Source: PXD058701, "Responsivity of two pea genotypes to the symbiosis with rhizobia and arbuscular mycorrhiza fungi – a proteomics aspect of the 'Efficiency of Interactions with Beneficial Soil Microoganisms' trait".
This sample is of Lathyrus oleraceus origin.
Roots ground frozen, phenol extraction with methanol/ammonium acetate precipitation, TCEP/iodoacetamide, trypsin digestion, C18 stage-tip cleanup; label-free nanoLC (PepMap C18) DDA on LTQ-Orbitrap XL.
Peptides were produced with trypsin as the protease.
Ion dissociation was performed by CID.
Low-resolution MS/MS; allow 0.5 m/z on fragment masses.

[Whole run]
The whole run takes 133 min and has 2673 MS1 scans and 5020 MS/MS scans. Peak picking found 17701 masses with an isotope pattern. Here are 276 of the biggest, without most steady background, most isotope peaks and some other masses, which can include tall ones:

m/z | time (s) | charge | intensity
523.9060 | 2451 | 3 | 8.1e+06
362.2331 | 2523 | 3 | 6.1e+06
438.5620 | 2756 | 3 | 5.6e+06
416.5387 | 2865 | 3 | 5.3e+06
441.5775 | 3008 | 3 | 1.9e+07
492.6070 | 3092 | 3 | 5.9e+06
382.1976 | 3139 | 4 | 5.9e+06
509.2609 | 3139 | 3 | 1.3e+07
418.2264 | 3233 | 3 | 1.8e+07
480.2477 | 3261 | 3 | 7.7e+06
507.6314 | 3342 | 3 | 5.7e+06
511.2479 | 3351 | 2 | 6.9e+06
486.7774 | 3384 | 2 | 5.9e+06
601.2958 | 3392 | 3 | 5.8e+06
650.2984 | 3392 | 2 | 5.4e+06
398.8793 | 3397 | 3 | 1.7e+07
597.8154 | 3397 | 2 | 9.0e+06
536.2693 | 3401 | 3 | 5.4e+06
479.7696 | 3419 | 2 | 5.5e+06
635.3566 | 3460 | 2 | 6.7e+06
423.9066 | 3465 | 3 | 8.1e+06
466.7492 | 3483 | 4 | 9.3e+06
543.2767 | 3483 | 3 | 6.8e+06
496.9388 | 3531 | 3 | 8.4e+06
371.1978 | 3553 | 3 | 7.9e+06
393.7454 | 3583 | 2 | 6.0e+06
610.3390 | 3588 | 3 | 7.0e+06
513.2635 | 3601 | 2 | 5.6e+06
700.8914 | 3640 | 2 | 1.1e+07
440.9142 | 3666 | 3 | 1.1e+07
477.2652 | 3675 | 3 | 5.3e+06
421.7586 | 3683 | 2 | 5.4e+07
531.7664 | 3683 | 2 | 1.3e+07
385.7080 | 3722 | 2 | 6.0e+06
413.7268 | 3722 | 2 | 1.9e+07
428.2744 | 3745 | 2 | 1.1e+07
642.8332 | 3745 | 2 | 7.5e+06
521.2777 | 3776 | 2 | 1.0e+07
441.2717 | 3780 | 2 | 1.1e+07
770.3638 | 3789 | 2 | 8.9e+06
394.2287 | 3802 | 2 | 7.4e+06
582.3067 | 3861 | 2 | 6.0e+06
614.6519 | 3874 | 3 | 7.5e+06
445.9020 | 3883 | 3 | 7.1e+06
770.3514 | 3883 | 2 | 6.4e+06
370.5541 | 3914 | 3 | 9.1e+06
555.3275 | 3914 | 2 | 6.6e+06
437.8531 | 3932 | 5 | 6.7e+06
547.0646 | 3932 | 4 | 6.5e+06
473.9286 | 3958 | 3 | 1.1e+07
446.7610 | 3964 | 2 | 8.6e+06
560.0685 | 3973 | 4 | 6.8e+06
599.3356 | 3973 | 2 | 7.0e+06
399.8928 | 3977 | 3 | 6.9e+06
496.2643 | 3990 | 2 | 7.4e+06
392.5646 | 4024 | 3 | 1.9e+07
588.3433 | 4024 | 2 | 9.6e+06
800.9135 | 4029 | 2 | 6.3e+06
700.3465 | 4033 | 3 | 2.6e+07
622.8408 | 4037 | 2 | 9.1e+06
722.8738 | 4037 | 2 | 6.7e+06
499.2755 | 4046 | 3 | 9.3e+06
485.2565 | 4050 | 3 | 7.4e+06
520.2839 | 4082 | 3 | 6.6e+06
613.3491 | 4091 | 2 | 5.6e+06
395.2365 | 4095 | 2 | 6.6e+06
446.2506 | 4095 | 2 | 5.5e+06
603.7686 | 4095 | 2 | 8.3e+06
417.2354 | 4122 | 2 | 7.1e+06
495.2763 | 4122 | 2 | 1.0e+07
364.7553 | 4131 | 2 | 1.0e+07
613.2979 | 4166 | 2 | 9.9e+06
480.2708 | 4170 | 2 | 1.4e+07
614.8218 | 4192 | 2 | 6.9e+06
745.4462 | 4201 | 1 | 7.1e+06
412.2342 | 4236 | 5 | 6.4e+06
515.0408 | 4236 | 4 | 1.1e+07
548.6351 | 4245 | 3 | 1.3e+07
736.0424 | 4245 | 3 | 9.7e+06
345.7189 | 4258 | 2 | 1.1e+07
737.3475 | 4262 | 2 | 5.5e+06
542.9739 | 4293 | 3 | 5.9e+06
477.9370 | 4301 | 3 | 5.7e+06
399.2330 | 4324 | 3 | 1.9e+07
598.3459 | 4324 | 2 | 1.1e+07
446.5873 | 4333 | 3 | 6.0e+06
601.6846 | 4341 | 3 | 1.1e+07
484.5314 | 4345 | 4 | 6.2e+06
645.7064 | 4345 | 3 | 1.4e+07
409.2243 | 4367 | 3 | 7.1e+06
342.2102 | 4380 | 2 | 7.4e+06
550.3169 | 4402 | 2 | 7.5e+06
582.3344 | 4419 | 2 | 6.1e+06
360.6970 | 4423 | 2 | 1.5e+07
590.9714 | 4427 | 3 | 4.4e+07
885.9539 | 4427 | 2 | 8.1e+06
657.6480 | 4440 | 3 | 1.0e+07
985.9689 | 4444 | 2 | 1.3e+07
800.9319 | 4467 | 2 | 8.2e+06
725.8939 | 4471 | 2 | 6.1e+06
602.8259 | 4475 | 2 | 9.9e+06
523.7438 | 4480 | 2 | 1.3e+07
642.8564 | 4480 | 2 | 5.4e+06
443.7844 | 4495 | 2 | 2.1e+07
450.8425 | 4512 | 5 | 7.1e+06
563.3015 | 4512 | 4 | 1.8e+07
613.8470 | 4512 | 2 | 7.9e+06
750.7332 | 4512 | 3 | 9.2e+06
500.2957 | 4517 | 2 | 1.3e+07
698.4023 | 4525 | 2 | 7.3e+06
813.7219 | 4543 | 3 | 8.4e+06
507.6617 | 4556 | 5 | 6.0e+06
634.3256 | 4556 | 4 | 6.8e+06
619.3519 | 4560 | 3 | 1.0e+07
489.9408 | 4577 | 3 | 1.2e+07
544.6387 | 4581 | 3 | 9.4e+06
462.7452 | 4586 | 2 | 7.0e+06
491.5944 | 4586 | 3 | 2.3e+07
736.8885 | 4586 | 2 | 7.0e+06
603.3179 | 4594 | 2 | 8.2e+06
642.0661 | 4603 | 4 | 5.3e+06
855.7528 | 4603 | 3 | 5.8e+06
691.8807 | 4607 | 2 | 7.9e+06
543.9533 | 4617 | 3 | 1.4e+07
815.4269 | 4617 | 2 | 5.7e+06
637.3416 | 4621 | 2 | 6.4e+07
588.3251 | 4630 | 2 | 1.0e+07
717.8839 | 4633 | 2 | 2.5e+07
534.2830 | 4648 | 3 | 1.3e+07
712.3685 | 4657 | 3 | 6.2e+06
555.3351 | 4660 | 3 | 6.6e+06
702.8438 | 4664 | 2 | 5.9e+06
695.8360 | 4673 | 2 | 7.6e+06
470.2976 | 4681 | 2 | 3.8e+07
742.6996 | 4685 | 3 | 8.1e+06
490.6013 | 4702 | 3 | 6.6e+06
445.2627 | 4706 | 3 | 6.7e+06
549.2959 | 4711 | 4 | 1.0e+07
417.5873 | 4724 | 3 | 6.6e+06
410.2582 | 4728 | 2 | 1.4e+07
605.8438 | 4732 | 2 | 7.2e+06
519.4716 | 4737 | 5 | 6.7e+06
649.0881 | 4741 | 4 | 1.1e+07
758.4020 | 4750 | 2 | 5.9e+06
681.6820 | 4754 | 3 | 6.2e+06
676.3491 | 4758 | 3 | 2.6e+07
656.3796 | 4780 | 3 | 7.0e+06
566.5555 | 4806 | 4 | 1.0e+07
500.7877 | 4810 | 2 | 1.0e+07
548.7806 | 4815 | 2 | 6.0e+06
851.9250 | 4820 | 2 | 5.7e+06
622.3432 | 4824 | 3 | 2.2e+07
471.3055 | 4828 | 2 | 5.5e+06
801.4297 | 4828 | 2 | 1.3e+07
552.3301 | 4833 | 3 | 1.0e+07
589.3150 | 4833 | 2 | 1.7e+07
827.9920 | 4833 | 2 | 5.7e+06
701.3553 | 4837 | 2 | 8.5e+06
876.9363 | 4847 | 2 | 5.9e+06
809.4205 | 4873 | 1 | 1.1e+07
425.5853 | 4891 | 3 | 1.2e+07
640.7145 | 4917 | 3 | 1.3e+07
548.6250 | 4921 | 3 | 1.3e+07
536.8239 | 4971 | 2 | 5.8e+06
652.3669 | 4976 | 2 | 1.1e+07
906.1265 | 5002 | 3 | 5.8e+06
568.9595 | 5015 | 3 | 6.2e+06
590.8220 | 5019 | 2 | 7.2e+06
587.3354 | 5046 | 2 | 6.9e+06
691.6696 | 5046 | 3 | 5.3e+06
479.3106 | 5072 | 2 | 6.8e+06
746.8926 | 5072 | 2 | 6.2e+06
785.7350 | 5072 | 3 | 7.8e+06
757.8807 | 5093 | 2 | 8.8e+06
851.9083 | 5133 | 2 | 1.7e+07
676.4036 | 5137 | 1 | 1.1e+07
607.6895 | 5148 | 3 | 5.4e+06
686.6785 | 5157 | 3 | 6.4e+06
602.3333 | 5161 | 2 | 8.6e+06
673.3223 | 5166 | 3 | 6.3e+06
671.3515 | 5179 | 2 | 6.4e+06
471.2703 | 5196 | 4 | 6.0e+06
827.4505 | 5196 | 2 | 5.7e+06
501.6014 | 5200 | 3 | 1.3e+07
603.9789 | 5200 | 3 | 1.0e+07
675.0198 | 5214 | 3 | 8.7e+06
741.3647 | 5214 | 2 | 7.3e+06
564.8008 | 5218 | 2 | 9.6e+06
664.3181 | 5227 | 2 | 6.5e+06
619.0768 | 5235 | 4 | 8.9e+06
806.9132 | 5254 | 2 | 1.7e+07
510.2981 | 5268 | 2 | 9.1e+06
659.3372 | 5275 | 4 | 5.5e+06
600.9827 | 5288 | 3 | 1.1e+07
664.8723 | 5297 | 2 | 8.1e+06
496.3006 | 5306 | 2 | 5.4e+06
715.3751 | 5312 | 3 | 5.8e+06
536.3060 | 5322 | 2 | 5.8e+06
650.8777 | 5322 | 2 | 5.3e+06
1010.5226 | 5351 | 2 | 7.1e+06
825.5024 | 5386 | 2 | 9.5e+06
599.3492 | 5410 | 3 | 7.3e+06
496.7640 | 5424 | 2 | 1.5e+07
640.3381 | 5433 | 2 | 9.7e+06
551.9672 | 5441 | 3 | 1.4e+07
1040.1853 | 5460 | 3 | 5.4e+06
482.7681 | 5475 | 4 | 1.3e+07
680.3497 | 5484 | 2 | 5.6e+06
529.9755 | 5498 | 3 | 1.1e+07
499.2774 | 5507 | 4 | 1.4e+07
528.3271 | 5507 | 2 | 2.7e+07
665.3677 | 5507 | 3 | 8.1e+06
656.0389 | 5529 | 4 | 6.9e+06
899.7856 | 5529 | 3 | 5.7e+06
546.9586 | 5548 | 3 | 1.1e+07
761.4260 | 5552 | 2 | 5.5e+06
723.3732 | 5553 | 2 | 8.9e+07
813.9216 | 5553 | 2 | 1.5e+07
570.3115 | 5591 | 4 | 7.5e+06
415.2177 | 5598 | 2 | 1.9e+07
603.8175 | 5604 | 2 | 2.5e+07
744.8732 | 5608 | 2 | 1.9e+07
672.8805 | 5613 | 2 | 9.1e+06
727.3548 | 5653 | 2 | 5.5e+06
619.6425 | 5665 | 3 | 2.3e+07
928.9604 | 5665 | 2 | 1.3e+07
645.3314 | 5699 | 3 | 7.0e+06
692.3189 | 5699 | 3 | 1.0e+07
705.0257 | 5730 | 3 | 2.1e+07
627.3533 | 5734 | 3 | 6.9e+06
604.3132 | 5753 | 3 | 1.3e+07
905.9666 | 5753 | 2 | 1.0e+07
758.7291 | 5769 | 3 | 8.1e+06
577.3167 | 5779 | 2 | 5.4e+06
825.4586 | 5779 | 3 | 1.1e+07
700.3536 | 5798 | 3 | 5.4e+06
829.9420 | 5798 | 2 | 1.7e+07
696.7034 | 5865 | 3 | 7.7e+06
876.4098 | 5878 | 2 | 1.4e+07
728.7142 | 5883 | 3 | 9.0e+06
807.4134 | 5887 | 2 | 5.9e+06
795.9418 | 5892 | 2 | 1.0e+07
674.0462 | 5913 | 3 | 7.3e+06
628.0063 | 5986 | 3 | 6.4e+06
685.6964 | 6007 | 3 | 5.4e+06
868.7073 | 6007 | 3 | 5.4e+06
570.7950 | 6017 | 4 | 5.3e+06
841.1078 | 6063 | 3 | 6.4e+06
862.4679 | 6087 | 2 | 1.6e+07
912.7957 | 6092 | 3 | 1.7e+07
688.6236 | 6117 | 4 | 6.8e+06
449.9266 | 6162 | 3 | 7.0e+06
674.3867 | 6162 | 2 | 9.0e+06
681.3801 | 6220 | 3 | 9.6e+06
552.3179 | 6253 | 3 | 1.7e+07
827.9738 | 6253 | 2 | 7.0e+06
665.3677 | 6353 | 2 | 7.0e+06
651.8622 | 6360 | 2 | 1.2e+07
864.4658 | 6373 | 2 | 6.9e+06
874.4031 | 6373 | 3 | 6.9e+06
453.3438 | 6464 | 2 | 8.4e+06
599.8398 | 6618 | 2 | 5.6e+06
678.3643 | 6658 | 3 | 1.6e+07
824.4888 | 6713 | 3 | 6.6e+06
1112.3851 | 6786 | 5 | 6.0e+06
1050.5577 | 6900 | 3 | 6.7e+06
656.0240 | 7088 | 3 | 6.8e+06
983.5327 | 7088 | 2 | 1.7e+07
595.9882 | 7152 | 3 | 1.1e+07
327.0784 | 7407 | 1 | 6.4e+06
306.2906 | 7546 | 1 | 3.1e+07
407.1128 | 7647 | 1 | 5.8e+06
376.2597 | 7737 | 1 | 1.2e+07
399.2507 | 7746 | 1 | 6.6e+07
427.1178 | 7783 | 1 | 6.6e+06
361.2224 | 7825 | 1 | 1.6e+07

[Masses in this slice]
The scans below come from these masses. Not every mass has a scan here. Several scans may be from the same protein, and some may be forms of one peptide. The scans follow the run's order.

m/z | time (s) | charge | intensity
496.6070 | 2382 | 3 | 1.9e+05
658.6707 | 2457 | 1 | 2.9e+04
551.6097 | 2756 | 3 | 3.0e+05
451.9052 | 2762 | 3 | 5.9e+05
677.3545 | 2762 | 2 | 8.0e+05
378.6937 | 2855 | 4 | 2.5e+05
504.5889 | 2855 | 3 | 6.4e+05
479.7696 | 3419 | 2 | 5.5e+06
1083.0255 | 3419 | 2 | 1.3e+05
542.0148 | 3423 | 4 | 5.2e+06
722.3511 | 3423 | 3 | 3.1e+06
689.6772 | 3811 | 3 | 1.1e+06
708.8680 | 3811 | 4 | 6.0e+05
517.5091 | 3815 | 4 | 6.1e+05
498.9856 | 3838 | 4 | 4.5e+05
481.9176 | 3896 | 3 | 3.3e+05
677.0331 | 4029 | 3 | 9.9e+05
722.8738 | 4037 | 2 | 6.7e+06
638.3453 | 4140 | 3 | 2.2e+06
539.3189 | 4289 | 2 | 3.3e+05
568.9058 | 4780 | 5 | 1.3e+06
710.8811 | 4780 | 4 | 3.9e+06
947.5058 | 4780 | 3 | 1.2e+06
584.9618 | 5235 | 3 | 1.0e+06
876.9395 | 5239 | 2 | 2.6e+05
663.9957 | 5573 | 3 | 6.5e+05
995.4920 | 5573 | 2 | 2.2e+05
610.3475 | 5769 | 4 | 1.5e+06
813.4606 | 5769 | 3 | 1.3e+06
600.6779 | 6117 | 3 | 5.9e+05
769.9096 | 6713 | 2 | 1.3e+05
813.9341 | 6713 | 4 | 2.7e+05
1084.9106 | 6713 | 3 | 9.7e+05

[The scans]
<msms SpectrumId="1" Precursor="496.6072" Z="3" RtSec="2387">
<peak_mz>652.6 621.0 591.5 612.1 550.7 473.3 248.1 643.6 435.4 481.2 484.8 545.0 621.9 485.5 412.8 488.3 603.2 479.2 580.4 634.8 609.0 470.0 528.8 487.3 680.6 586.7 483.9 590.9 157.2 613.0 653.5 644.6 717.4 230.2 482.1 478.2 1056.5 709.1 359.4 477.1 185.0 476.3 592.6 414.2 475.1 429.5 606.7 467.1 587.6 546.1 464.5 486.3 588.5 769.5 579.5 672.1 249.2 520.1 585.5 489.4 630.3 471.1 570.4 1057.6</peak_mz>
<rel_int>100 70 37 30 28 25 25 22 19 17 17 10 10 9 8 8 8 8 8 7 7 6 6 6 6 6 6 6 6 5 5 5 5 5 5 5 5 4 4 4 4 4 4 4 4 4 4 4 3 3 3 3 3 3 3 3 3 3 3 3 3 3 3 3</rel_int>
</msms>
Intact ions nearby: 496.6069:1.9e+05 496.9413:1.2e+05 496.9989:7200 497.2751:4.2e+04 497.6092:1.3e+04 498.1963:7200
Proposed sequence: ALSKLNSGPDKETK (confidence 0.99)
Marked peaks:
- y12^2, 652.6
- b12^2, 621.0
- b12-H2O^2, 612.1
- y13^3, 473.3
- y2, 248.1
- y12-H2O^2, 643.6
- y10^2, 545.0
- a5, 485.5
- y9^2 or y4-NH3, 488.3
- y5-NH3, 603.2
- y11^2, 609.0
- y4-H2O, 487.3
- a2, 157.2
- y6, 717.4
- y2-H2O, 230.2
- y13^2, 709.1
- b2, 185.0

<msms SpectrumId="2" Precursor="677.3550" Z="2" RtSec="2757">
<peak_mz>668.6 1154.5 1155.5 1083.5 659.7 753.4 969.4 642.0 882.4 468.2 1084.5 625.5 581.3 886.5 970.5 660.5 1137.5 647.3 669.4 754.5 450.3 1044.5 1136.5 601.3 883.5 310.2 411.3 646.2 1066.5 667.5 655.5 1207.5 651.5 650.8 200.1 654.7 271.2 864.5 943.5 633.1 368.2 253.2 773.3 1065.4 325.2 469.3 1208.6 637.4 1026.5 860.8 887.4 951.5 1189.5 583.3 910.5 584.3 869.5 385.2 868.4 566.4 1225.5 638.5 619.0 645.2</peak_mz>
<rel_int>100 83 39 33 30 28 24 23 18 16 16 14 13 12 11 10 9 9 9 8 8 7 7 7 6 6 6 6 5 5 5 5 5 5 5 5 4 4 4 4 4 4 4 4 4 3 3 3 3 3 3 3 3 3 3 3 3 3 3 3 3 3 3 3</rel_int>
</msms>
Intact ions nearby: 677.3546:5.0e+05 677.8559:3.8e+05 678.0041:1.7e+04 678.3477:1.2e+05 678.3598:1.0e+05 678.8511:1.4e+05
Proposed sequence: AKANSEATLGTYK (confidence 0.99)
Marked peaks:
- prec-H2O^2, 668.6
- y11, 1154.5
- y11+i, 1155.5
- y10, 1083.5
- y7, 753.4
- y9, 969.4
- y12^2, 642.0
- y8, 882.4
- y4, 468.2
- y10+i, 1084.5
- y5, 581.3
- b9, 886.5
- y9+i, 970.5
- y11-NH3, 1137.5
- y7+i, 754.5
- y4-H2O, 450.3
- b11, 1044.5
- y11-H2O, 1136.5
- b6, 601.3
- y8+i, 883.5
- y2, 310.2
- y3, 411.3
- y10-NH3, 1066.5
- b12, 1207.5
- b2, 200.1
- b3, 271.2
- y8-H2O, 864.5
- b10, 943.5
- b4-NH3, 368.2
- b3-H2O, 253.2
- b8, 773.3
- y10-H2O, 1065.4
- y4+i, 469.3
- b12+i, 1208.6
- b11-H2O, 1026.5
- b9+i, 887.4
- y9-H2O, 951.5
- b12-H2O, 1189.5
- b6-H2O, 583.3
- b9-NH3, 869.5
- b4, 385.2
- b9-H2O, 868.4

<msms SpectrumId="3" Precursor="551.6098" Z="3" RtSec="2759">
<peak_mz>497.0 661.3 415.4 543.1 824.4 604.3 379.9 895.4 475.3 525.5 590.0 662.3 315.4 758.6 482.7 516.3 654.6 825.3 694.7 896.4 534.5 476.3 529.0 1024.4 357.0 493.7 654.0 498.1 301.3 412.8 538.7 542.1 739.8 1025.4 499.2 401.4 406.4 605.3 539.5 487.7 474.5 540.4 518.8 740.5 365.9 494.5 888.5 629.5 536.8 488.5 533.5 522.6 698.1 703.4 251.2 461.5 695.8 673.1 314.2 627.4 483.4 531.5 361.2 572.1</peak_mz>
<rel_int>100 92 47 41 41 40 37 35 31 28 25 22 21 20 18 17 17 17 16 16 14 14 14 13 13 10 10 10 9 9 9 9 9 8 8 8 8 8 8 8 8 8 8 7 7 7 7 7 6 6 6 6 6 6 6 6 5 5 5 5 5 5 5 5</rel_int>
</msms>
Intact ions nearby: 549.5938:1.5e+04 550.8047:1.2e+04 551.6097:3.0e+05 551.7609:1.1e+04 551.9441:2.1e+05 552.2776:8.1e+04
Proposed sequence: HKIHIEAYGEGNER (confidence 0.99)
Marked peaks:
- b8^2, 497.0
- y6, 661.3
- b7^2, 415.4
- y7, 824.4
- y5, 604.3
- b6^2, 379.9
- y8, 895.4
- y4, 475.3
- b9^2, 525.5
- b10^2, 590.0
- y6+i, 662.3
- b5^2, 315.4
- y13^2, 758.6
- b4, 516.3
- y7+i, 825.3
- y12^2, 694.7
- y8+i, 896.4
- y9, 1024.4
- b13^3, 493.7
- y7^2 or b11^3, 412.8
- b13^2, 739.8
- y9+i, 1025.4
- b7-H2O^2, 406.4
- y5+i, 605.3
- b5, 629.5
- b3-H2O, 361.2

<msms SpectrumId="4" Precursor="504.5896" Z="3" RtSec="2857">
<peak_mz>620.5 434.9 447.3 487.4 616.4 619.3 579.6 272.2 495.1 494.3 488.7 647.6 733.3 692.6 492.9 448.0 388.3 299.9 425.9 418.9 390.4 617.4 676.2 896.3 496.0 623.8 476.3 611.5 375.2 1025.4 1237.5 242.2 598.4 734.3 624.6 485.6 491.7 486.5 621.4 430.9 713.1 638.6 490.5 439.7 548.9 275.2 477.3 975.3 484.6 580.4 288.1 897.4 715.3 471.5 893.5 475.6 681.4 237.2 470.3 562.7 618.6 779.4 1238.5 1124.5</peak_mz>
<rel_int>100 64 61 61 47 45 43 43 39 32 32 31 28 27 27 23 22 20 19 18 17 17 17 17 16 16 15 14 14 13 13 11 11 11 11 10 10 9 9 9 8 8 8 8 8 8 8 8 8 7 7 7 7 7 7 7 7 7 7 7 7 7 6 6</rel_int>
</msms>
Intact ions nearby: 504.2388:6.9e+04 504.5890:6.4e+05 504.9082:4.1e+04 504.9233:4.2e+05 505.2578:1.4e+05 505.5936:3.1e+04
Proposed sequence: SM(ox)REDGGFEVIKK (confidence 0.99)
Marked peaks:
- y4, 487.4
- y5, 616.4
- b11^2, 619.3
- y3, 388.3
- y5+i, 617.4
- b8, 896.3
- b7^2, 375.2
- b9, 1025.4
- b11, 1237.5
- y5-H2O, 598.4
- y12^2, 713.1
- y8^2 or b8-H2O^2, 439.7
- y2, 275.2
- b8+i, 897.4
- b10^2, 562.7
- b11+i, 1238.5
- b10, 1124.5

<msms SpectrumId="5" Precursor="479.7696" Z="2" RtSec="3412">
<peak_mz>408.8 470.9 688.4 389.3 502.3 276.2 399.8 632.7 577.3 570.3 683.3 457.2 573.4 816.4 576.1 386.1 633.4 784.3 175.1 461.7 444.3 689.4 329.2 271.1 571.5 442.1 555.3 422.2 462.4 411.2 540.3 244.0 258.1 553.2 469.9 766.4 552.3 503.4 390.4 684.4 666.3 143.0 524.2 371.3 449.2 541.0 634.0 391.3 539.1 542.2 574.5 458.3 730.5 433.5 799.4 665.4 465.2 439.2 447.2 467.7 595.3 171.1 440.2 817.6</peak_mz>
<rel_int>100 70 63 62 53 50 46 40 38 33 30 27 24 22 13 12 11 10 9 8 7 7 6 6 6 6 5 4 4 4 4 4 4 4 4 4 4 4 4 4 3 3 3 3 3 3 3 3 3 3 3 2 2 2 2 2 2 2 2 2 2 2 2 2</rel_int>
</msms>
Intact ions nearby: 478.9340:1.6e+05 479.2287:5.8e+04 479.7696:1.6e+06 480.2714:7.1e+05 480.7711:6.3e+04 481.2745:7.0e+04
Proposed sequence: AAQDALLTR (confidence 0.99)
Marked peaks:
- y7^2, 408.8
- prec-H2O^2, 470.9
- y6, 688.4
- y3, 389.3
- y4, 502.3
- y2, 276.2
- b6, 570.3
- b7, 683.3
- b5, 457.2
- y5, 573.4
- y7, 816.4
- b4, 386.1
- b8, 784.3
- y1, 175.1
- y8^2, 444.3
- y6+i, 689.4
- b3, 271.1
- y5-H2O, 555.3
- y2-H2O, 258.1
- b6-NH3, 553.2
- b8-H2O, 766.4
- b6-H2O, 552.3
- y4+i, 503.4
- y3+i, 390.4
- b7+i, 684.4
- b7-NH3, 666.3
- b2, 143.0
- y3-H2O, 371.3
- y5+i, 574.5
- b5+i, 458.3
- y7-NH3, 799.4
- b7-H2O, 665.4
- b5-H2O, 439.2
- y7+i, 817.6

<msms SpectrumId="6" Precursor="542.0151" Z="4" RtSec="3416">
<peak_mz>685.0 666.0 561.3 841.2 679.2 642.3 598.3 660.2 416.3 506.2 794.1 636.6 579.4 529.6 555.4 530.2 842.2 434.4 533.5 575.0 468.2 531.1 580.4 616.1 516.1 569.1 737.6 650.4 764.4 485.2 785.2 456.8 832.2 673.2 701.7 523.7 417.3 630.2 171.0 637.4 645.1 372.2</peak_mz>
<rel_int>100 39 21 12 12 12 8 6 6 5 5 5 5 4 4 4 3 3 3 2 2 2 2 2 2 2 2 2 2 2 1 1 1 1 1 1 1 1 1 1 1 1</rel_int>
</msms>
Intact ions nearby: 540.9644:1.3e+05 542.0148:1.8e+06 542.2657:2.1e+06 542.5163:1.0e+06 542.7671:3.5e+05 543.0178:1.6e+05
Proposed sequence: IGANEPSEHSIHENAYGLAR (confidence 0.99)
Marked peaks:
- y18^3, 666.0
- y5-H2O or y15^3, 561.3
- y15^2, 841.2
- y17^3, 642.3
- y4, 416.3
- b15^2, 794.1
- y5, 579.4
- y5+i, 580.4
- y4+i, 417.3

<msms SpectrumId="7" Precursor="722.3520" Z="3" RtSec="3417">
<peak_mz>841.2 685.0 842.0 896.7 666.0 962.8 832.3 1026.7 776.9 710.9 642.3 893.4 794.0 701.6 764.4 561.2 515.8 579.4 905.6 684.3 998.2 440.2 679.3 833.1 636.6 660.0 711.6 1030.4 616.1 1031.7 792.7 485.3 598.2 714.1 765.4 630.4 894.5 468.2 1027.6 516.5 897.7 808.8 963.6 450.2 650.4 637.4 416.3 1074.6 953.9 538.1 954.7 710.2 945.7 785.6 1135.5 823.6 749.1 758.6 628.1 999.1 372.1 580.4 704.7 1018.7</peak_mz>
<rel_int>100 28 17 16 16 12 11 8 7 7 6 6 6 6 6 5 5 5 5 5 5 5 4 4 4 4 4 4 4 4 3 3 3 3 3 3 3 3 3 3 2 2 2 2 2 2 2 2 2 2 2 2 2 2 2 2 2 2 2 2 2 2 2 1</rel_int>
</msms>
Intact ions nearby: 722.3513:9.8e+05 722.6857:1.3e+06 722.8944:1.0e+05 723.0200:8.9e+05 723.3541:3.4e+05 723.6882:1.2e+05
The same neutral mass as scan 6, in a different charge state and at about the same time. Shared peaks include scan 6's b15^2, y5, y15^2 and y18^3.
Proposed sequence: IGANEPSEHSIHENAYGLAR (confidence 0.99)
Marked peaks:
- y15^2, 841.2
- y16-H2O^2, 896.7
- y18^3, 666.0
- y17^2, 962.8
- y15-H2O^2 or y15-NH3^2, 832.3
- y19^2, 1026.7
- y8, 893.4
- b15^2, 794.0
- b13^2, 701.6
- y7, 764.4
- y5, 579.4
- y16^2, 905.6
- y12^2, 684.3
- y18^2, 998.2
- y9, 1030.4
- b5, 485.3
- y7+i, 765.4
- y8+i, 894.5
- y6, 650.4
- y5+i, 580.4

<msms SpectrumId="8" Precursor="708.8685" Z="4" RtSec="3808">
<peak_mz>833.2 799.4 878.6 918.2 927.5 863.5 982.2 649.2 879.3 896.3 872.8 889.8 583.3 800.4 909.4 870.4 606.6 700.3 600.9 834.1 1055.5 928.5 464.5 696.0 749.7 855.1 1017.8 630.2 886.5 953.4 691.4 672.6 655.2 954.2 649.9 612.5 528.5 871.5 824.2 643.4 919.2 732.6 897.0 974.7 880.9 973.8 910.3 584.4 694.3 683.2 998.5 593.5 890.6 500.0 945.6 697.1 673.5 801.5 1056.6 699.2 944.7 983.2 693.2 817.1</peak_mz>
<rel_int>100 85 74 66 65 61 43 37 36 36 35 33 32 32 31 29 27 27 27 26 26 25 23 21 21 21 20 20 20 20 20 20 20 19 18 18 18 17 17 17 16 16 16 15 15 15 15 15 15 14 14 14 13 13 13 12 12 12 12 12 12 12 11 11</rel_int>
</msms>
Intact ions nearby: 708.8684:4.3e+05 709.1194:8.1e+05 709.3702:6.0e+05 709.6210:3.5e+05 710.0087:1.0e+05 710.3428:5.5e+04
Proposed sequence: AKANSEATLGTYKGASNLGAGASESLHVK (confidence 0.99)
Marked peaks:
- b17^2, 833.2
- y7, 799.4
- y27^3, 878.6
- b19^2, 918.2
- y9, 927.5
- b21^2, 982.2
- b28^3, 896.3
- b18^2, 889.8
- y5, 583.3
- y7+i, 800.4
- y8, 870.4
- y11, 1055.5
- y9+i, 928.5
- b20^2, 953.4
- y8+i, 871.5
- b15^2, 732.6
- y5+i, 584.4
- y10, 998.5
- y19^2, 945.6
- y11+i, 1056.6

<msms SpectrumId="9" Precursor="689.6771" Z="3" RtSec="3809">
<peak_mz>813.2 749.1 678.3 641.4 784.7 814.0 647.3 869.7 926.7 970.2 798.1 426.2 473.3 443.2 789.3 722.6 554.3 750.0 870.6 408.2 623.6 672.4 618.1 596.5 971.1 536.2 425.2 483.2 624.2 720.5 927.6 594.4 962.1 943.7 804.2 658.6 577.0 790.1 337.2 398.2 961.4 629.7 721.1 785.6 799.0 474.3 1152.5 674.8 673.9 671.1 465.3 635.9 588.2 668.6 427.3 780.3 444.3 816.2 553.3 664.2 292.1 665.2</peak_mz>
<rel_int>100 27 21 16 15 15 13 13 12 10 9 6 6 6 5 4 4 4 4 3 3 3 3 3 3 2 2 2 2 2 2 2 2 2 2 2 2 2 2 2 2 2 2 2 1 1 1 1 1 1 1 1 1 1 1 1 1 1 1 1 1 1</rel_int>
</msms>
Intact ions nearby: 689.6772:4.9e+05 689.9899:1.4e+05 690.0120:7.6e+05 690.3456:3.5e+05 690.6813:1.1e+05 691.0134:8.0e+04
Proposed sequence: GASNLGAGASESLHVKDYKY (confidence 0.99)
Marked peaks:
- y15^2, 813.2
- y13^2, 749.1
- y10^2, 641.4
- y14^2, 784.7
- y18^3, 647.3
- y16^2, 869.7
- y17^2, 926.7
- y18^2, 970.2
- b17^2, 798.1
- b5-NH3, 426.2
- y3, 473.3
- b5, 443.2
- b7-NH3, 554.3
- y6^2, 408.2
- b5-H2O, 425.2
- b6-NH3, 483.2
- y12^2, 720.5
- y3+i, 474.3
- b5-NH3+i, 427.3
- b5+i, 444.3

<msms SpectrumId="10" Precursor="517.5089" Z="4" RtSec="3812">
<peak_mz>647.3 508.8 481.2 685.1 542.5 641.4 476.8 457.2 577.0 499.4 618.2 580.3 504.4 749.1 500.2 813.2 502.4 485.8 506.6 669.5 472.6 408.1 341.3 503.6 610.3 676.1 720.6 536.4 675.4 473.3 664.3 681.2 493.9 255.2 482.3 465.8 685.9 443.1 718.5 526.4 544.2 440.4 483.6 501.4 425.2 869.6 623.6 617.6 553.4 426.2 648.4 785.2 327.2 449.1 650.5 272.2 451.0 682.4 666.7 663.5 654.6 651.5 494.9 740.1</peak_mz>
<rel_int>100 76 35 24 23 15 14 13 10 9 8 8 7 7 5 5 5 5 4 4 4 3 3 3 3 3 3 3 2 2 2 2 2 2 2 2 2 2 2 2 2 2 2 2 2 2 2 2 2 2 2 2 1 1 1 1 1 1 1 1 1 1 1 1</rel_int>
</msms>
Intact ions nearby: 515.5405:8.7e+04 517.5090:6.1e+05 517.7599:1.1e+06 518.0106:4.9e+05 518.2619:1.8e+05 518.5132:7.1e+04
Same neutral mass as scan 9, at another charge and at about the same time. Recurring here: scan 9's b5, y3, y10^2, y12^2, y13^2, y15^2 and y18^3.
Proposed sequence: GASNLGAGASESLHVKDYKY (confidence 0.99)
Marked peaks:
- y18^3, 647.3
- y11^2, 685.1
- y15^3, 542.5
- y10^2, 641.4
- y7^2, 476.8
- y11^3, 457.2
- y9^2, 577.0
- y16^3, 580.3
- y13^2, 749.1
- b6, 500.2
- y15^2, 813.2
- b8-H2O, 610.3
- y12^2, 720.6
- y3, 473.3
- b5, 443.1

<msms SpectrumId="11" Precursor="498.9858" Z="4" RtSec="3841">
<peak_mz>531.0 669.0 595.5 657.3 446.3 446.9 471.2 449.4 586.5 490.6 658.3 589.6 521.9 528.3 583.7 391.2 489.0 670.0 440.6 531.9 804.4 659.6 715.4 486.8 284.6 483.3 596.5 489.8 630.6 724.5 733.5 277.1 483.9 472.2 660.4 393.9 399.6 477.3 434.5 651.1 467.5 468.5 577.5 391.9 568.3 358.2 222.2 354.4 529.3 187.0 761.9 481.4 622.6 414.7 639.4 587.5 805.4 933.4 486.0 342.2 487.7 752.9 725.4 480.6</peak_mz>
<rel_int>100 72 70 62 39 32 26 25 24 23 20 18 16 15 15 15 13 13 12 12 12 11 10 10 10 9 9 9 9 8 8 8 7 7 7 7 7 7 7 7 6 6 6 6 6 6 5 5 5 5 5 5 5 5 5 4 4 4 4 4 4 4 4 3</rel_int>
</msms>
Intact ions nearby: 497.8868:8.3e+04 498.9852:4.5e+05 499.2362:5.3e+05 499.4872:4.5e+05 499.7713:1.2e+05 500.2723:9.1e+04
Proposed sequence: HGYIGEFEYVDDHRAGK (confidence 0.99)
Marked peaks:
- y9^2, 531.0
- y11^2, 669.0
- y10^2, 595.5
- b6, 657.3
- y11^3, 446.3
- b4, 471.2
- y8^2, 449.4
- y10-H2O^2, 586.5
- b6+i, 658.3
- y9-H2O^2 or b13^3, 521.9
- b5, 528.3
- b7, 804.4
- y5^2, 284.6
- y12-H2O^2, 724.5
- y12^2, 733.5
- b4+i, 472.2
- b8^2, 467.5
- y5, 568.3
- b3, 358.2
- b5+i, 529.3
- y13^2, 761.9
- b7+i, 805.4
- b8, 933.4
- y6^2, 342.2

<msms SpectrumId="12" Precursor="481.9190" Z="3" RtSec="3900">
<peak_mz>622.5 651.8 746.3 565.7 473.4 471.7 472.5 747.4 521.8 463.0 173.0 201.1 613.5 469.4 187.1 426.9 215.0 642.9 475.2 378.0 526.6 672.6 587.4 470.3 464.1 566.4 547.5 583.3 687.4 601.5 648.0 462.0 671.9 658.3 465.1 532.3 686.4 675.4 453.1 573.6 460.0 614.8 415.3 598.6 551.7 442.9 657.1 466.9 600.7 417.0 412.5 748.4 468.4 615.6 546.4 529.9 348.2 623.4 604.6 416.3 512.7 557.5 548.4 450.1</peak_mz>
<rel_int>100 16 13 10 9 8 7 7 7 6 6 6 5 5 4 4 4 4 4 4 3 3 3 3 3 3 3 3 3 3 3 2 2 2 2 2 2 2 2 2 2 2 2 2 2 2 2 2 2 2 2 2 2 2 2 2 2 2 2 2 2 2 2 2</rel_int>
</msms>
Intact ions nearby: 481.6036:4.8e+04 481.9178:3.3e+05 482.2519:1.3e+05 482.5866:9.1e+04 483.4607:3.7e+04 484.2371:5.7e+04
Proposed sequence: unknown

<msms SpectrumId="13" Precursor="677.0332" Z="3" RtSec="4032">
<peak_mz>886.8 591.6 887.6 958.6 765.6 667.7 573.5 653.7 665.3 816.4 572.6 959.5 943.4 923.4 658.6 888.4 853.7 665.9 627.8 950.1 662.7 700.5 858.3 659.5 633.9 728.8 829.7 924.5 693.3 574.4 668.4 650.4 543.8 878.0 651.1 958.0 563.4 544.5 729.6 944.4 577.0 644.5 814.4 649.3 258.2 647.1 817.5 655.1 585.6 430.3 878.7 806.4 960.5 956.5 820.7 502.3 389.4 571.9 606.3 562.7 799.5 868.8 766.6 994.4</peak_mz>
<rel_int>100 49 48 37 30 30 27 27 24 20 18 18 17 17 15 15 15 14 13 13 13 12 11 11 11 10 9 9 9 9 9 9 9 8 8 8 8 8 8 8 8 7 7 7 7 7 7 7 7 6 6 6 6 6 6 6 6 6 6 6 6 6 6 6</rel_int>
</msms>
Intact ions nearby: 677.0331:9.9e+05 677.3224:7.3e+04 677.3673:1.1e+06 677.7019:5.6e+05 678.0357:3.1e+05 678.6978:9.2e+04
Relative to scan 5, the neutral mass is about 1070.55 Da heavier. Recurring here: scan 5's y3, y4, y5 and y7.
Proposed sequence: AWGGKTENVKAAQDALLTR (confidence 0.99)
Marked peaks:
- y17^2, 886.8
- y17^3, 591.6
- y8, 887.6
- y9, 958.6
- y14^2, 765.6
- y5, 573.5
- y18^3, 653.7
- y7, 816.4
- y9+i, 959.5
- b9, 943.4
- y8+i, 888.4
- y16^2, 858.3
- b14^2, 728.8
- y15^2, 829.7
- y5+i, 574.4
- y12^2, 650.4
- y10^2, 543.8
- b9+i, 944.4
- y7+i, 817.5
- y4, 502.3
- y3, 389.4
- b11^2, 571.9
- y7-NH3, 799.5

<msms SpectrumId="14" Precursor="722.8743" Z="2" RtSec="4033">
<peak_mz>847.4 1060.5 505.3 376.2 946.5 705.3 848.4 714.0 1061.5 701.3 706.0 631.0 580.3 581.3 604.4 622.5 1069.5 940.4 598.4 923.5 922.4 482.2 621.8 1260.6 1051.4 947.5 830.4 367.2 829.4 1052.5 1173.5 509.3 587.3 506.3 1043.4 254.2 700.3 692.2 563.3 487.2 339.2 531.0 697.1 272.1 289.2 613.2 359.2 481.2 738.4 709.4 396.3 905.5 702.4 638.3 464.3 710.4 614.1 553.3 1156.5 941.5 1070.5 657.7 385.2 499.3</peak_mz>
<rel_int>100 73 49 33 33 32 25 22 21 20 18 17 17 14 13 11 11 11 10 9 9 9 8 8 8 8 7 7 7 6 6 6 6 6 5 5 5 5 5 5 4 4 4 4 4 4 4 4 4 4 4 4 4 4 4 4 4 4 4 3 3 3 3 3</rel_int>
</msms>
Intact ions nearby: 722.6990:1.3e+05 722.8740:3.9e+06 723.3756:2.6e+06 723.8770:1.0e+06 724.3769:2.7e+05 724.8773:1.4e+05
Proposed sequence: LASINVENVESNR (confidence 0.99)
Marked peaks:
- y7, 847.4
- y9, 1060.5
- y4, 505.3
- y3, 376.2
- y8, 946.5
- y7+i, 848.4
- prec-H2O^2, 714.0
- y9+i, 1061.5
- y6-NH3, 701.3
- y11^2, 631.0
- b6-H2O, 580.3
- y5, 604.4
- b10, 1069.5
- b9, 940.4
- b6, 598.4
- b9-NH3, 923.5
- b9-H2O, 922.4
- b5-NH3, 482.2
- y11-H2O^2, 621.8
- y11, 1260.6
- b10-H2O, 1051.4
- y8+i, 947.5
- y7-NH3, 830.4
- b4-H2O, 367.2
- y7-H2O, 829.4
- y10, 1173.5
- y4+i, 506.3
- y9-NH3, 1043.4
- b3-H2O, 254.2
- y6-H2O, 700.3
- y4-H2O, 487.2
- y2, 289.2
- y3-NH3, 359.2
- b5-H2O, 481.2
- b7-H2O, 709.4
- y6-NH3+i, 702.4
- b9+i, 941.5
- b10+i, 1070.5
- b4, 385.2
- b5, 499.3

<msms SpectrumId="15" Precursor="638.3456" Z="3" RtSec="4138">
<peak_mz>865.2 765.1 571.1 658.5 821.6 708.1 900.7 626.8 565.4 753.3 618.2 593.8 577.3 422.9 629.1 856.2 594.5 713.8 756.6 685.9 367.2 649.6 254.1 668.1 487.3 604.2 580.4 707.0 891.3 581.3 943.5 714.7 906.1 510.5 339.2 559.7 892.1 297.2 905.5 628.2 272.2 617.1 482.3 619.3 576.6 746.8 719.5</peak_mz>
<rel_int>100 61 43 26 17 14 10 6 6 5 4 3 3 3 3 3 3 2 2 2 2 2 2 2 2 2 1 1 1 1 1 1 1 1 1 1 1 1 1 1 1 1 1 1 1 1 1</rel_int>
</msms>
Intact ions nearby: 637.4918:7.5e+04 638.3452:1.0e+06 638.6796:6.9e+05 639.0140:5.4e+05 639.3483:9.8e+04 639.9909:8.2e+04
Proposed sequence: LASINVENVESNRQALR (confidence 0.99)
Marked peaks:
- y15^2, 865.2
- y13^2, 765.1
- y15-H2O^3, 571.1
- y11^2, 658.5
- y14^2, 821.6
- y12^2, 708.1
- y16^2, 900.7
- b12-H2O^2, 626.8
- y10^2, 593.8
- y15^3, 577.3
- y7^2, 422.9
- b13^2, 713.8

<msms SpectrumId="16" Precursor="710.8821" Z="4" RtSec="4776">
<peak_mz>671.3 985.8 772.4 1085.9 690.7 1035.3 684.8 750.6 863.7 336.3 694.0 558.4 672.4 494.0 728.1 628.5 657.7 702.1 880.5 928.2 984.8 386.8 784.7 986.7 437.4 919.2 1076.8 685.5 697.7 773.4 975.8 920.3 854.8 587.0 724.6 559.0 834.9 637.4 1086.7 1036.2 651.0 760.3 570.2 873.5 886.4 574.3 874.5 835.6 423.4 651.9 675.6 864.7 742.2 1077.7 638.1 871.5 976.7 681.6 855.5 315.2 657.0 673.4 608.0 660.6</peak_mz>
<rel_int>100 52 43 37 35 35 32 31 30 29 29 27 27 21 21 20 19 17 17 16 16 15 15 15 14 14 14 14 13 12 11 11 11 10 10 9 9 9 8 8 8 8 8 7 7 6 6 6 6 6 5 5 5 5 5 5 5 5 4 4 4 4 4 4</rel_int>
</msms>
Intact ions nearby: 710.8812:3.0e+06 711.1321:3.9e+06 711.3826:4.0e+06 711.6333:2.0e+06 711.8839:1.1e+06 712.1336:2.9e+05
Proposed sequence: ALSDHHVILEGTLLKPNMVTPGSDAPK (confidence 0.99)
Marked peaks:
- y7, 671.3
- b18^2, 985.8
- y8, 772.4
- b20^2, 1085.9
- b19^3, 690.7
- b19^2, 1035.3
- b14^2, 750.6
- y17^2, 863.7
- y7^2, 336.3
- b13^2, 694.0
- b10^2, 558.4
- y7+i, 672.4
- b9^2, 494.0
- y14^2, 728.1
- y18^2, 928.2
- y19^2, 984.8
- y8^2, 386.8
- y15^2, 784.7
- b8^2, 437.4
- b20-H2O^2, 1076.8
- y8+i, 773.4
- b11^2, 587.0
- y16^2, 834.9
- b12^2, 637.4
- b7, 760.3
- b8, 873.5
- y6, 574.3
- y9, 871.5
- y3, 315.2

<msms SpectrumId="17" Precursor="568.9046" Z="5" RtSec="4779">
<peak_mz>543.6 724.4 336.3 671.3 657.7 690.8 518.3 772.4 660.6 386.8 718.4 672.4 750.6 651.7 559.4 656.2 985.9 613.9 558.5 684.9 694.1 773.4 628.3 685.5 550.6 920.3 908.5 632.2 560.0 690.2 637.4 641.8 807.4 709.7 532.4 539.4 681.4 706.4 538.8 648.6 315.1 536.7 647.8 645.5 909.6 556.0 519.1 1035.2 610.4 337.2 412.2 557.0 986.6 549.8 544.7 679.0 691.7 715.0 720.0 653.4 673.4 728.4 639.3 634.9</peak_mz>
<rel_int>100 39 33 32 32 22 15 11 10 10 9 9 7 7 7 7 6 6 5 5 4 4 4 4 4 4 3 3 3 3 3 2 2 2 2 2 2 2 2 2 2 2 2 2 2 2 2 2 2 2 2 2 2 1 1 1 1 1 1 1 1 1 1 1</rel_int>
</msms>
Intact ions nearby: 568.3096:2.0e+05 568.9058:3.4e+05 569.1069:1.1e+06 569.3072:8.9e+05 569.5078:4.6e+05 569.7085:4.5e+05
The same neutral mass as scan 16, in a different charge state and at about the same time. Shared peaks include scan 16's b12^2, b13^2, b19^3, y3, y7, y7^2, y8 and y8^2.
Proposed sequence: ALSDHHVILEGTLLKPNMVTPGSDAPK (confidence 0.99)
Marked peaks:
- b15^3, 543.6
- b20^3, 724.4
- y7^2, 336.3
- y7, 671.3
- b18^3, 657.7
- b19^3, 690.8
- y8, 772.4
- y8^2, 386.8
- y7+i, 672.4
- b13^2, 694.1
- y8+i, 773.4
- b12^2, 637.4
- y3, 315.1

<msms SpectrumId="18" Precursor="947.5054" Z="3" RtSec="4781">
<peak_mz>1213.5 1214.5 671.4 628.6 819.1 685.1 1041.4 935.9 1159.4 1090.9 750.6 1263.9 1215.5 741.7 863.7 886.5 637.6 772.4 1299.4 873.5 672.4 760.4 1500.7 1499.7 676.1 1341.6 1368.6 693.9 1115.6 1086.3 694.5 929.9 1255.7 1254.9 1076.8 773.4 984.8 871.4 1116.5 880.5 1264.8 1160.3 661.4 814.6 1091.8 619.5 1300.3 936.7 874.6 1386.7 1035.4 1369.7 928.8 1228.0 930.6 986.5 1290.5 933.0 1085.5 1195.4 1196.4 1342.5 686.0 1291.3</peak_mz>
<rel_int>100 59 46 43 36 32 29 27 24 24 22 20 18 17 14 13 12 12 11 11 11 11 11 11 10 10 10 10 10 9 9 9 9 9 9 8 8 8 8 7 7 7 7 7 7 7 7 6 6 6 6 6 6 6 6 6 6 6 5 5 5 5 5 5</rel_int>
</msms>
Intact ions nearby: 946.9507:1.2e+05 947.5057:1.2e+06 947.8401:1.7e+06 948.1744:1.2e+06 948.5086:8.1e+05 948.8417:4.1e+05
Same neutral mass as scan 16, at another charge and at about the same time. Shared peaks include that scan's b13^2, b14^2, b19^2, b20^2, y8, y9, y17^2 and y19^2.
Proposed sequence: ALSDHHVILEGTLLKPNMVTPGSDAPK (confidence 0.99)
Marked peaks:
- y12, 1213.5
- y12+i, 1214.5
- y7 or y13^2, 671.4
- y23^3, 819.1
- b13-H2O^2, 685.1
- y20^2, 1041.4
- y22^2, 1159.4
- y21^2, 1090.9
- b14^2, 750.6
- b24^2, 1263.9
- y17^2, 863.7
- y25^3, 886.5
- b12^2, 637.6
- y8, 772.4
- b25^2, 1299.4
- b8, 873.5
- b7, 760.4
- b14+i, 1500.7
- b14, 1499.7
- y13, 1341.6
- b13-H2O, 1368.6
- b13^2, 693.9
- b10, 1115.6
- b12-H2O, 1255.7
- b24-H2O^2, 1254.9
- b20-H2O^2, 1076.8
- y19^2, 984.8
- y9, 871.4
- b6, 661.4
- b15^2, 814.6
- b8+i, 874.6
- b13, 1386.7
- b19^2, 1035.4
- b13-H2O+i, 1369.7
- y23^2, 1228.0
- b9, 986.5
- b20^2, 1085.5
- y13+i, 1342.5

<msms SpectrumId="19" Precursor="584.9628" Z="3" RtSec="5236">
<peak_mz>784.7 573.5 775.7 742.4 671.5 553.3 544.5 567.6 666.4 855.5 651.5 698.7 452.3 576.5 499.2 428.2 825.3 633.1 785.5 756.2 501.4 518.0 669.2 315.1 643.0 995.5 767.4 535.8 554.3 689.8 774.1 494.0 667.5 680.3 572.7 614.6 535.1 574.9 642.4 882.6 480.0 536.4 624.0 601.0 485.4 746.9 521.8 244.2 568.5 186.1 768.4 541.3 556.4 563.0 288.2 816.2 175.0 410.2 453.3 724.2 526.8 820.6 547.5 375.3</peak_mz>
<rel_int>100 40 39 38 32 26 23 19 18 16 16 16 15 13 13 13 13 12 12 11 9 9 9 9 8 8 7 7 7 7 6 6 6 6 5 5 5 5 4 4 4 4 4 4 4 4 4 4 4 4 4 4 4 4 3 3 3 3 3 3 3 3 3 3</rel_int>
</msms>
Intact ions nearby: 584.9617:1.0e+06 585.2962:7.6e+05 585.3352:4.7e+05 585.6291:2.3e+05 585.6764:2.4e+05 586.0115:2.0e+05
Proposed sequence: NAGDMLDRLTLTYNR (confidence 0.99)
Marked peaks:
- y13^2, 784.7
- y4, 553.3
- b10^2, 544.5
- y9-H2O^2, 567.6
- y5, 666.4
- b12^2, 651.5
- y11^2, 698.7
- y3, 452.3
- y9^2, 576.5
- b8-H2O^2, 428.2
- y10^2, 633.1
- y12^2, 756.2
- y6, 767.4
- y4+i, 554.3
- b9^2, 494.0
- y5+i, 667.5
- b11^2, 601.0
- b2, 186.1
- y6+i, 768.4
- y1, 175.0
- y3+i, 453.3

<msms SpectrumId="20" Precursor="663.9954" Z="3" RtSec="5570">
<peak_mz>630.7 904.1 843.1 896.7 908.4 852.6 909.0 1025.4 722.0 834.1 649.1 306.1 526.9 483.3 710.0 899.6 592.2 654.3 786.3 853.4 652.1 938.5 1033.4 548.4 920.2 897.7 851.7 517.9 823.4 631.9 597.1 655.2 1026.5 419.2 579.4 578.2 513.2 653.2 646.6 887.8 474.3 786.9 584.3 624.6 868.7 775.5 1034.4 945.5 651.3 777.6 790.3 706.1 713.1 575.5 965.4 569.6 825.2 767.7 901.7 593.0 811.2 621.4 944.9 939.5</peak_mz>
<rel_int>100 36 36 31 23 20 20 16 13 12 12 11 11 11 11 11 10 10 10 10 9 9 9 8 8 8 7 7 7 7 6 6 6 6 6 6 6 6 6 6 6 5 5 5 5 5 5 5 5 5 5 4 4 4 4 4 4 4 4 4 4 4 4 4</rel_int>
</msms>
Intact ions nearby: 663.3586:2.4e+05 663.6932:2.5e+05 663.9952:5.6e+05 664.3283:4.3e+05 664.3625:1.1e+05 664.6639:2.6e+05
Proposed sequence: HSLLGASGEISDFQEIMR (confidence 0.99)
Marked peaks:
- b16^2, 843.1
- b17^2, 908.4
- b9, 852.6
- y8, 1025.4
- b14^2, 722.0
- b16-H2O^2, 834.1
- b13-H2O^2, 649.1
- y2, 306.1
- b11^2, 526.9
- b10^2, 483.3
- b17-H2O^2, 899.6
- b15^2, 786.3
- b9+i, 853.4
- y7, 938.5
- y4, 548.4
- y6, 823.4
- y8+i, 1026.5
- y3, 419.2
- b6, 579.4
- b12^2, 584.3
- b10, 965.4
- y7+i, 939.5

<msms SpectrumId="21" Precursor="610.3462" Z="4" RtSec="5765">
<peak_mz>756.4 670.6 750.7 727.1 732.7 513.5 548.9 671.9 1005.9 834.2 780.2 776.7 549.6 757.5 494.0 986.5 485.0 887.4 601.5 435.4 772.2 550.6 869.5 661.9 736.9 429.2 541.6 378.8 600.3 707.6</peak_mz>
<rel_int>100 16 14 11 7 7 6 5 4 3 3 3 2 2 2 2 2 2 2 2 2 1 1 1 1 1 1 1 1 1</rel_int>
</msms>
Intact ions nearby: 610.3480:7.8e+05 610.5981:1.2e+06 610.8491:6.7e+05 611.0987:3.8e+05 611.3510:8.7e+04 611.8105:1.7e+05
Proposed sequence: TAAGKPFVDVLNEAGVLPGIKVDK (confidence 0.99)
Marked peaks:
- y7, 756.4
- y13^2 or y19^3, 670.6
- y14^2 or b15-H2O^2, 727.1
- y21^3, 732.7
- y10^2, 513.5
- y11^2, 548.9
- y19^2, 1005.9
- y16^2, 834.2
- y7+i, 757.5
- b10^2, 494.0
- b10, 986.5
- b9, 887.4
- b5, 429.2

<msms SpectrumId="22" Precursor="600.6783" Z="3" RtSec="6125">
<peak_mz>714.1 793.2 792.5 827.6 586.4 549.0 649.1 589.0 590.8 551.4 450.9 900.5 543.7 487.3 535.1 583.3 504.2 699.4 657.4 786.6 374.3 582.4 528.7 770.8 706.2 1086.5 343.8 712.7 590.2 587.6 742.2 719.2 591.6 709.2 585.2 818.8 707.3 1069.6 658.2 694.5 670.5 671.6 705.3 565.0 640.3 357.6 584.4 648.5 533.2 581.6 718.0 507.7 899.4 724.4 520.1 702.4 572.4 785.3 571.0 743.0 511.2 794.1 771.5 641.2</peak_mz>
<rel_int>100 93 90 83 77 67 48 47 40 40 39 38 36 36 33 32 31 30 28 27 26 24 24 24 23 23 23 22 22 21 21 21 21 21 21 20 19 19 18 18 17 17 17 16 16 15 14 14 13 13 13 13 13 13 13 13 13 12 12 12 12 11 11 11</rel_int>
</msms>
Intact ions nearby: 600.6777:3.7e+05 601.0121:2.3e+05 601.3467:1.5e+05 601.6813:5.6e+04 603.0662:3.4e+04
Proposed sequence: NKFNPLWNSLVLGGIK (confidence 0.99)
Marked peaks:
- b12^2, 714.1
- b15^2, 827.6
- y6, 586.4
- y12^2, 649.1
- b9^2, 551.4
- y9^2 or b7^2, 450.9
- y9 or b7, 900.5
- y10^2, 543.7
- y5, 487.3
- b4, 504.2
- y7, 699.4
- b11^2, 657.4
- y8, 786.6
- y4, 374.3
- y10, 1086.5
- y6+i, 587.6
- y10-NH3, 1069.6
- b6^2, 357.6
- b8^2, 507.7

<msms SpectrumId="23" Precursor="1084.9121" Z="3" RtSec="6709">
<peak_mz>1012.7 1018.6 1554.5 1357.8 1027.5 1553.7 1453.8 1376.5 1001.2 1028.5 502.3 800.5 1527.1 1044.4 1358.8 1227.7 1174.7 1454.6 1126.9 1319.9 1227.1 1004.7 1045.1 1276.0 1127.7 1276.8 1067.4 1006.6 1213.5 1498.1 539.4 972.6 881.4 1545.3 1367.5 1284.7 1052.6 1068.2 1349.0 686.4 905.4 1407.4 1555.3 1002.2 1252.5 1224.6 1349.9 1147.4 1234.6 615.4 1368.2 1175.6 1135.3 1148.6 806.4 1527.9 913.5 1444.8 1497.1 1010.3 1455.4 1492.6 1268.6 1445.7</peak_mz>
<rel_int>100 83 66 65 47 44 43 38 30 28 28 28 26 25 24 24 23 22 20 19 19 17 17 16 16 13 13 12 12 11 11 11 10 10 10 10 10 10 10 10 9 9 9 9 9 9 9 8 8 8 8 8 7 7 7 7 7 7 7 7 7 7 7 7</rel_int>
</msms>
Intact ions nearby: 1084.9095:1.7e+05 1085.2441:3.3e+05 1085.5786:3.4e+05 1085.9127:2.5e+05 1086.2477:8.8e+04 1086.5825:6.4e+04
Proposed sequence: TVPAAVPAVVFLSGGQSEEEASVNLNAINQIK (confidence 0.99)
Marked peaks:
- y26^2, 1357.8
- y9, 1027.5
- b31^2, 1553.7
- b28^2, 1376.5
- y19^2, 1001.2
- y9+i, 1028.5
- y4, 502.3
- y7, 800.5
- y30^2, 1527.1
- y20^2, 1044.4
- y22^2, 1174.7
- y10, 1126.9
- b27^2, 1319.9
- b25^2, 1227.1
- y11, 1213.5
- b6, 539.4
- y18^2, 972.6
- b28-H2O^2, 1367.5
- y12, 1284.7
- b11, 1052.6
- y6, 686.4
- b10, 905.4
- y27^2, 1407.4
- y5, 615.4
- b9, 806.4
- y8, 913.5
- b30^2, 1497.1

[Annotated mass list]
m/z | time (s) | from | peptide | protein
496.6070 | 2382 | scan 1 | ALSKLNSGPDKETK | ATP synthase subunit gamma, mitochondrial (A0A9D4X9X4)
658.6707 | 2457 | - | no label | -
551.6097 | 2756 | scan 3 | HKIHIEAYGEGNER | Glutamine synthetase (A0A9D5BP31)
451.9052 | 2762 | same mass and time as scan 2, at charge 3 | AKANSEATLGTYK | Fructose-bisphosphate aldolase, cytoplasmic isozyme 2 (P46257)
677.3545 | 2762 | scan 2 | AKANSEATLGTYK | Fructose-bisphosphate aldolase, cytoplasmic isozyme 2 (P46257)
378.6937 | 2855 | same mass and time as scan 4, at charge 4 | SM(ox)REDGGFEVIKK | Glutamine synthetase (A0A9D5BP31)
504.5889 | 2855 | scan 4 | SM(ox)REDGGFEVIKK | Glutamine synthetase (A0A9D5BP31)
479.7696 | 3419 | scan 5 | AAQDALLTR | Fructose-bisphosphate aldolase, cytoplasmic isozyme 2 (P46257)
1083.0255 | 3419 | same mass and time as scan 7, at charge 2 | IGANEPSEHSIHENAYGLAR | Fructose-bisphosphate aldolase, cytoplasmic isozyme 2 (P46257)
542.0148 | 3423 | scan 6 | IGANEPSEHSIHENAYGLAR | Fructose-bisphosphate aldolase, cytoplasmic isozyme 2 (P46257)
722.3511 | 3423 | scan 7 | IGANEPSEHSIHENAYGLAR | Fructose-bisphosphate aldolase, cytoplasmic isozyme 2 (P46257)
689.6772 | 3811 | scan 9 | GASNLGAGASESLHVKDYKY | Fructose-bisphosphate aldolase, cytoplasmic isozyme 2 (P46257)
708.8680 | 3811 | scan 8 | AKANSEATLGTYKGASNLGAGASESLHVK | Fructose-bisphosphate aldolase, cytoplasmic isozyme 2 (P46257)
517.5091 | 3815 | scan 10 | GASNLGAGASESLHVKDYKY | Fructose-bisphosphate aldolase, cytoplasmic isozyme 2 (P46257)
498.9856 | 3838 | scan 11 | HGYIGEFEYVDDHRAGK | 40S ribosomal protein S15a-1 (A0A9D4XBT8)
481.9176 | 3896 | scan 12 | no label | -
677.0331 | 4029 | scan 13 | AWGGKTENVKAAQDALLTR | Fructose-bisphosphate aldolase, cytoplasmic isozyme 2 (P46257)
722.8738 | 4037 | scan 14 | LASINVENVESNR | a variant or close relative of Fructose-bisphosphate aldolase, cytoplasmic isozyme 2 (P46257)
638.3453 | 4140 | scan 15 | LASINVENVESNRQALR | a variant or close relative of Fructose-bisphosphate aldolase, cytoplasmic isozyme 2 (P46257)
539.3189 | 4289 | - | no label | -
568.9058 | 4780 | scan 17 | ALSDHHVILEGTLLKPNMVTPGSDAPK | Fructose-bisphosphate aldolase, cytoplasmic isozyme 2 (P46257)
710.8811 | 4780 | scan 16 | ALSDHHVILEGTLLKPNMVTPGSDAPK | Fructose-bisphosphate aldolase, cytoplasmic isozyme 2 (P46257)
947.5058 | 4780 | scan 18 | ALSDHHVILEGTLLKPNMVTPGSDAPK | Fructose-bisphosphate aldolase, cytoplasmic isozyme 2 (P46257)
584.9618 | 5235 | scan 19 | NAGDMLDRLTLTYNR | ATP synthase subunit gamma, mitochondrial (A0A9D4X9X4)
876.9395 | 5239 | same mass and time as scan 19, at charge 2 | NAGDMLDRLTLTYNR | ATP synthase subunit gamma, mitochondrial (A0A9D4X9X4)
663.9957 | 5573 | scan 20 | HSLLGASGEISDFQEIMR | Proteasome subunit beta (A0A9D4X491)
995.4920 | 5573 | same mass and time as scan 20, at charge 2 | HSLLGASGEISDFQEIMR | Proteasome subunit beta (A0A9D4X491)
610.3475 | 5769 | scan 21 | TAAGKPFVDVLNEAGVLPGIKVDK | Fructose-bisphosphate aldolase, cytoplasmic isozyme 2 (P46257)
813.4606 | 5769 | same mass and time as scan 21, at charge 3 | TAAGKPFVDVLNEAGVLPGIKVDK | Fructose-bisphosphate aldolase, cytoplasmic isozyme 2 (P46257)
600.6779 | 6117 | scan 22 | NKFNPLWNSLVLGGIK | Proteasome subunit beta (A0A9D4X491)
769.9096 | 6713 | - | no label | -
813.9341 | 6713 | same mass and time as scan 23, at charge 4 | TVPAAVPAVVFLSGGQSEEEASVNLNAINQIK | Fructose-bisphosphate aldolase, cytoplasmic isozyme 2 (P46257)
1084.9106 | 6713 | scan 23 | TVPAAVPAVVFLSGGQSEEEASVNLNAINQIK | Fructose-bisphosphate aldolase, cytoplasmic isozyme 2 (P46257)

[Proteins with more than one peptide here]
- Scans 1 and 19: 2 peptides of ATP synthase subunit gamma, mitochondrial (KIW84_040333, A0A9D4X9X4). These scans cover residues 133-146 and 290-304 of its 326 residues.
- Scans 2, 5, 6, 7, 8, 9, 10, 13, 14, 15, 16, 17, 18, 21 and 23: 11 peptides of Fructose-bisphosphate aldolase, cytoplasmic isozyme 2 (P46257) or of its close relatives.
- Scans 3 and 4: 2 peptides of Glutamine synthetase (KIW84_014983, A0A9D5BP31). These scans cover residues 314-326 and 335-348 of its 430 residues.
- Scans 20 and 22: 2 peptides of Proteasome subunit beta (KIW84_057660, A0A9D4X491). These scans cover residues 57-74 and 110-125 of its 272 residues.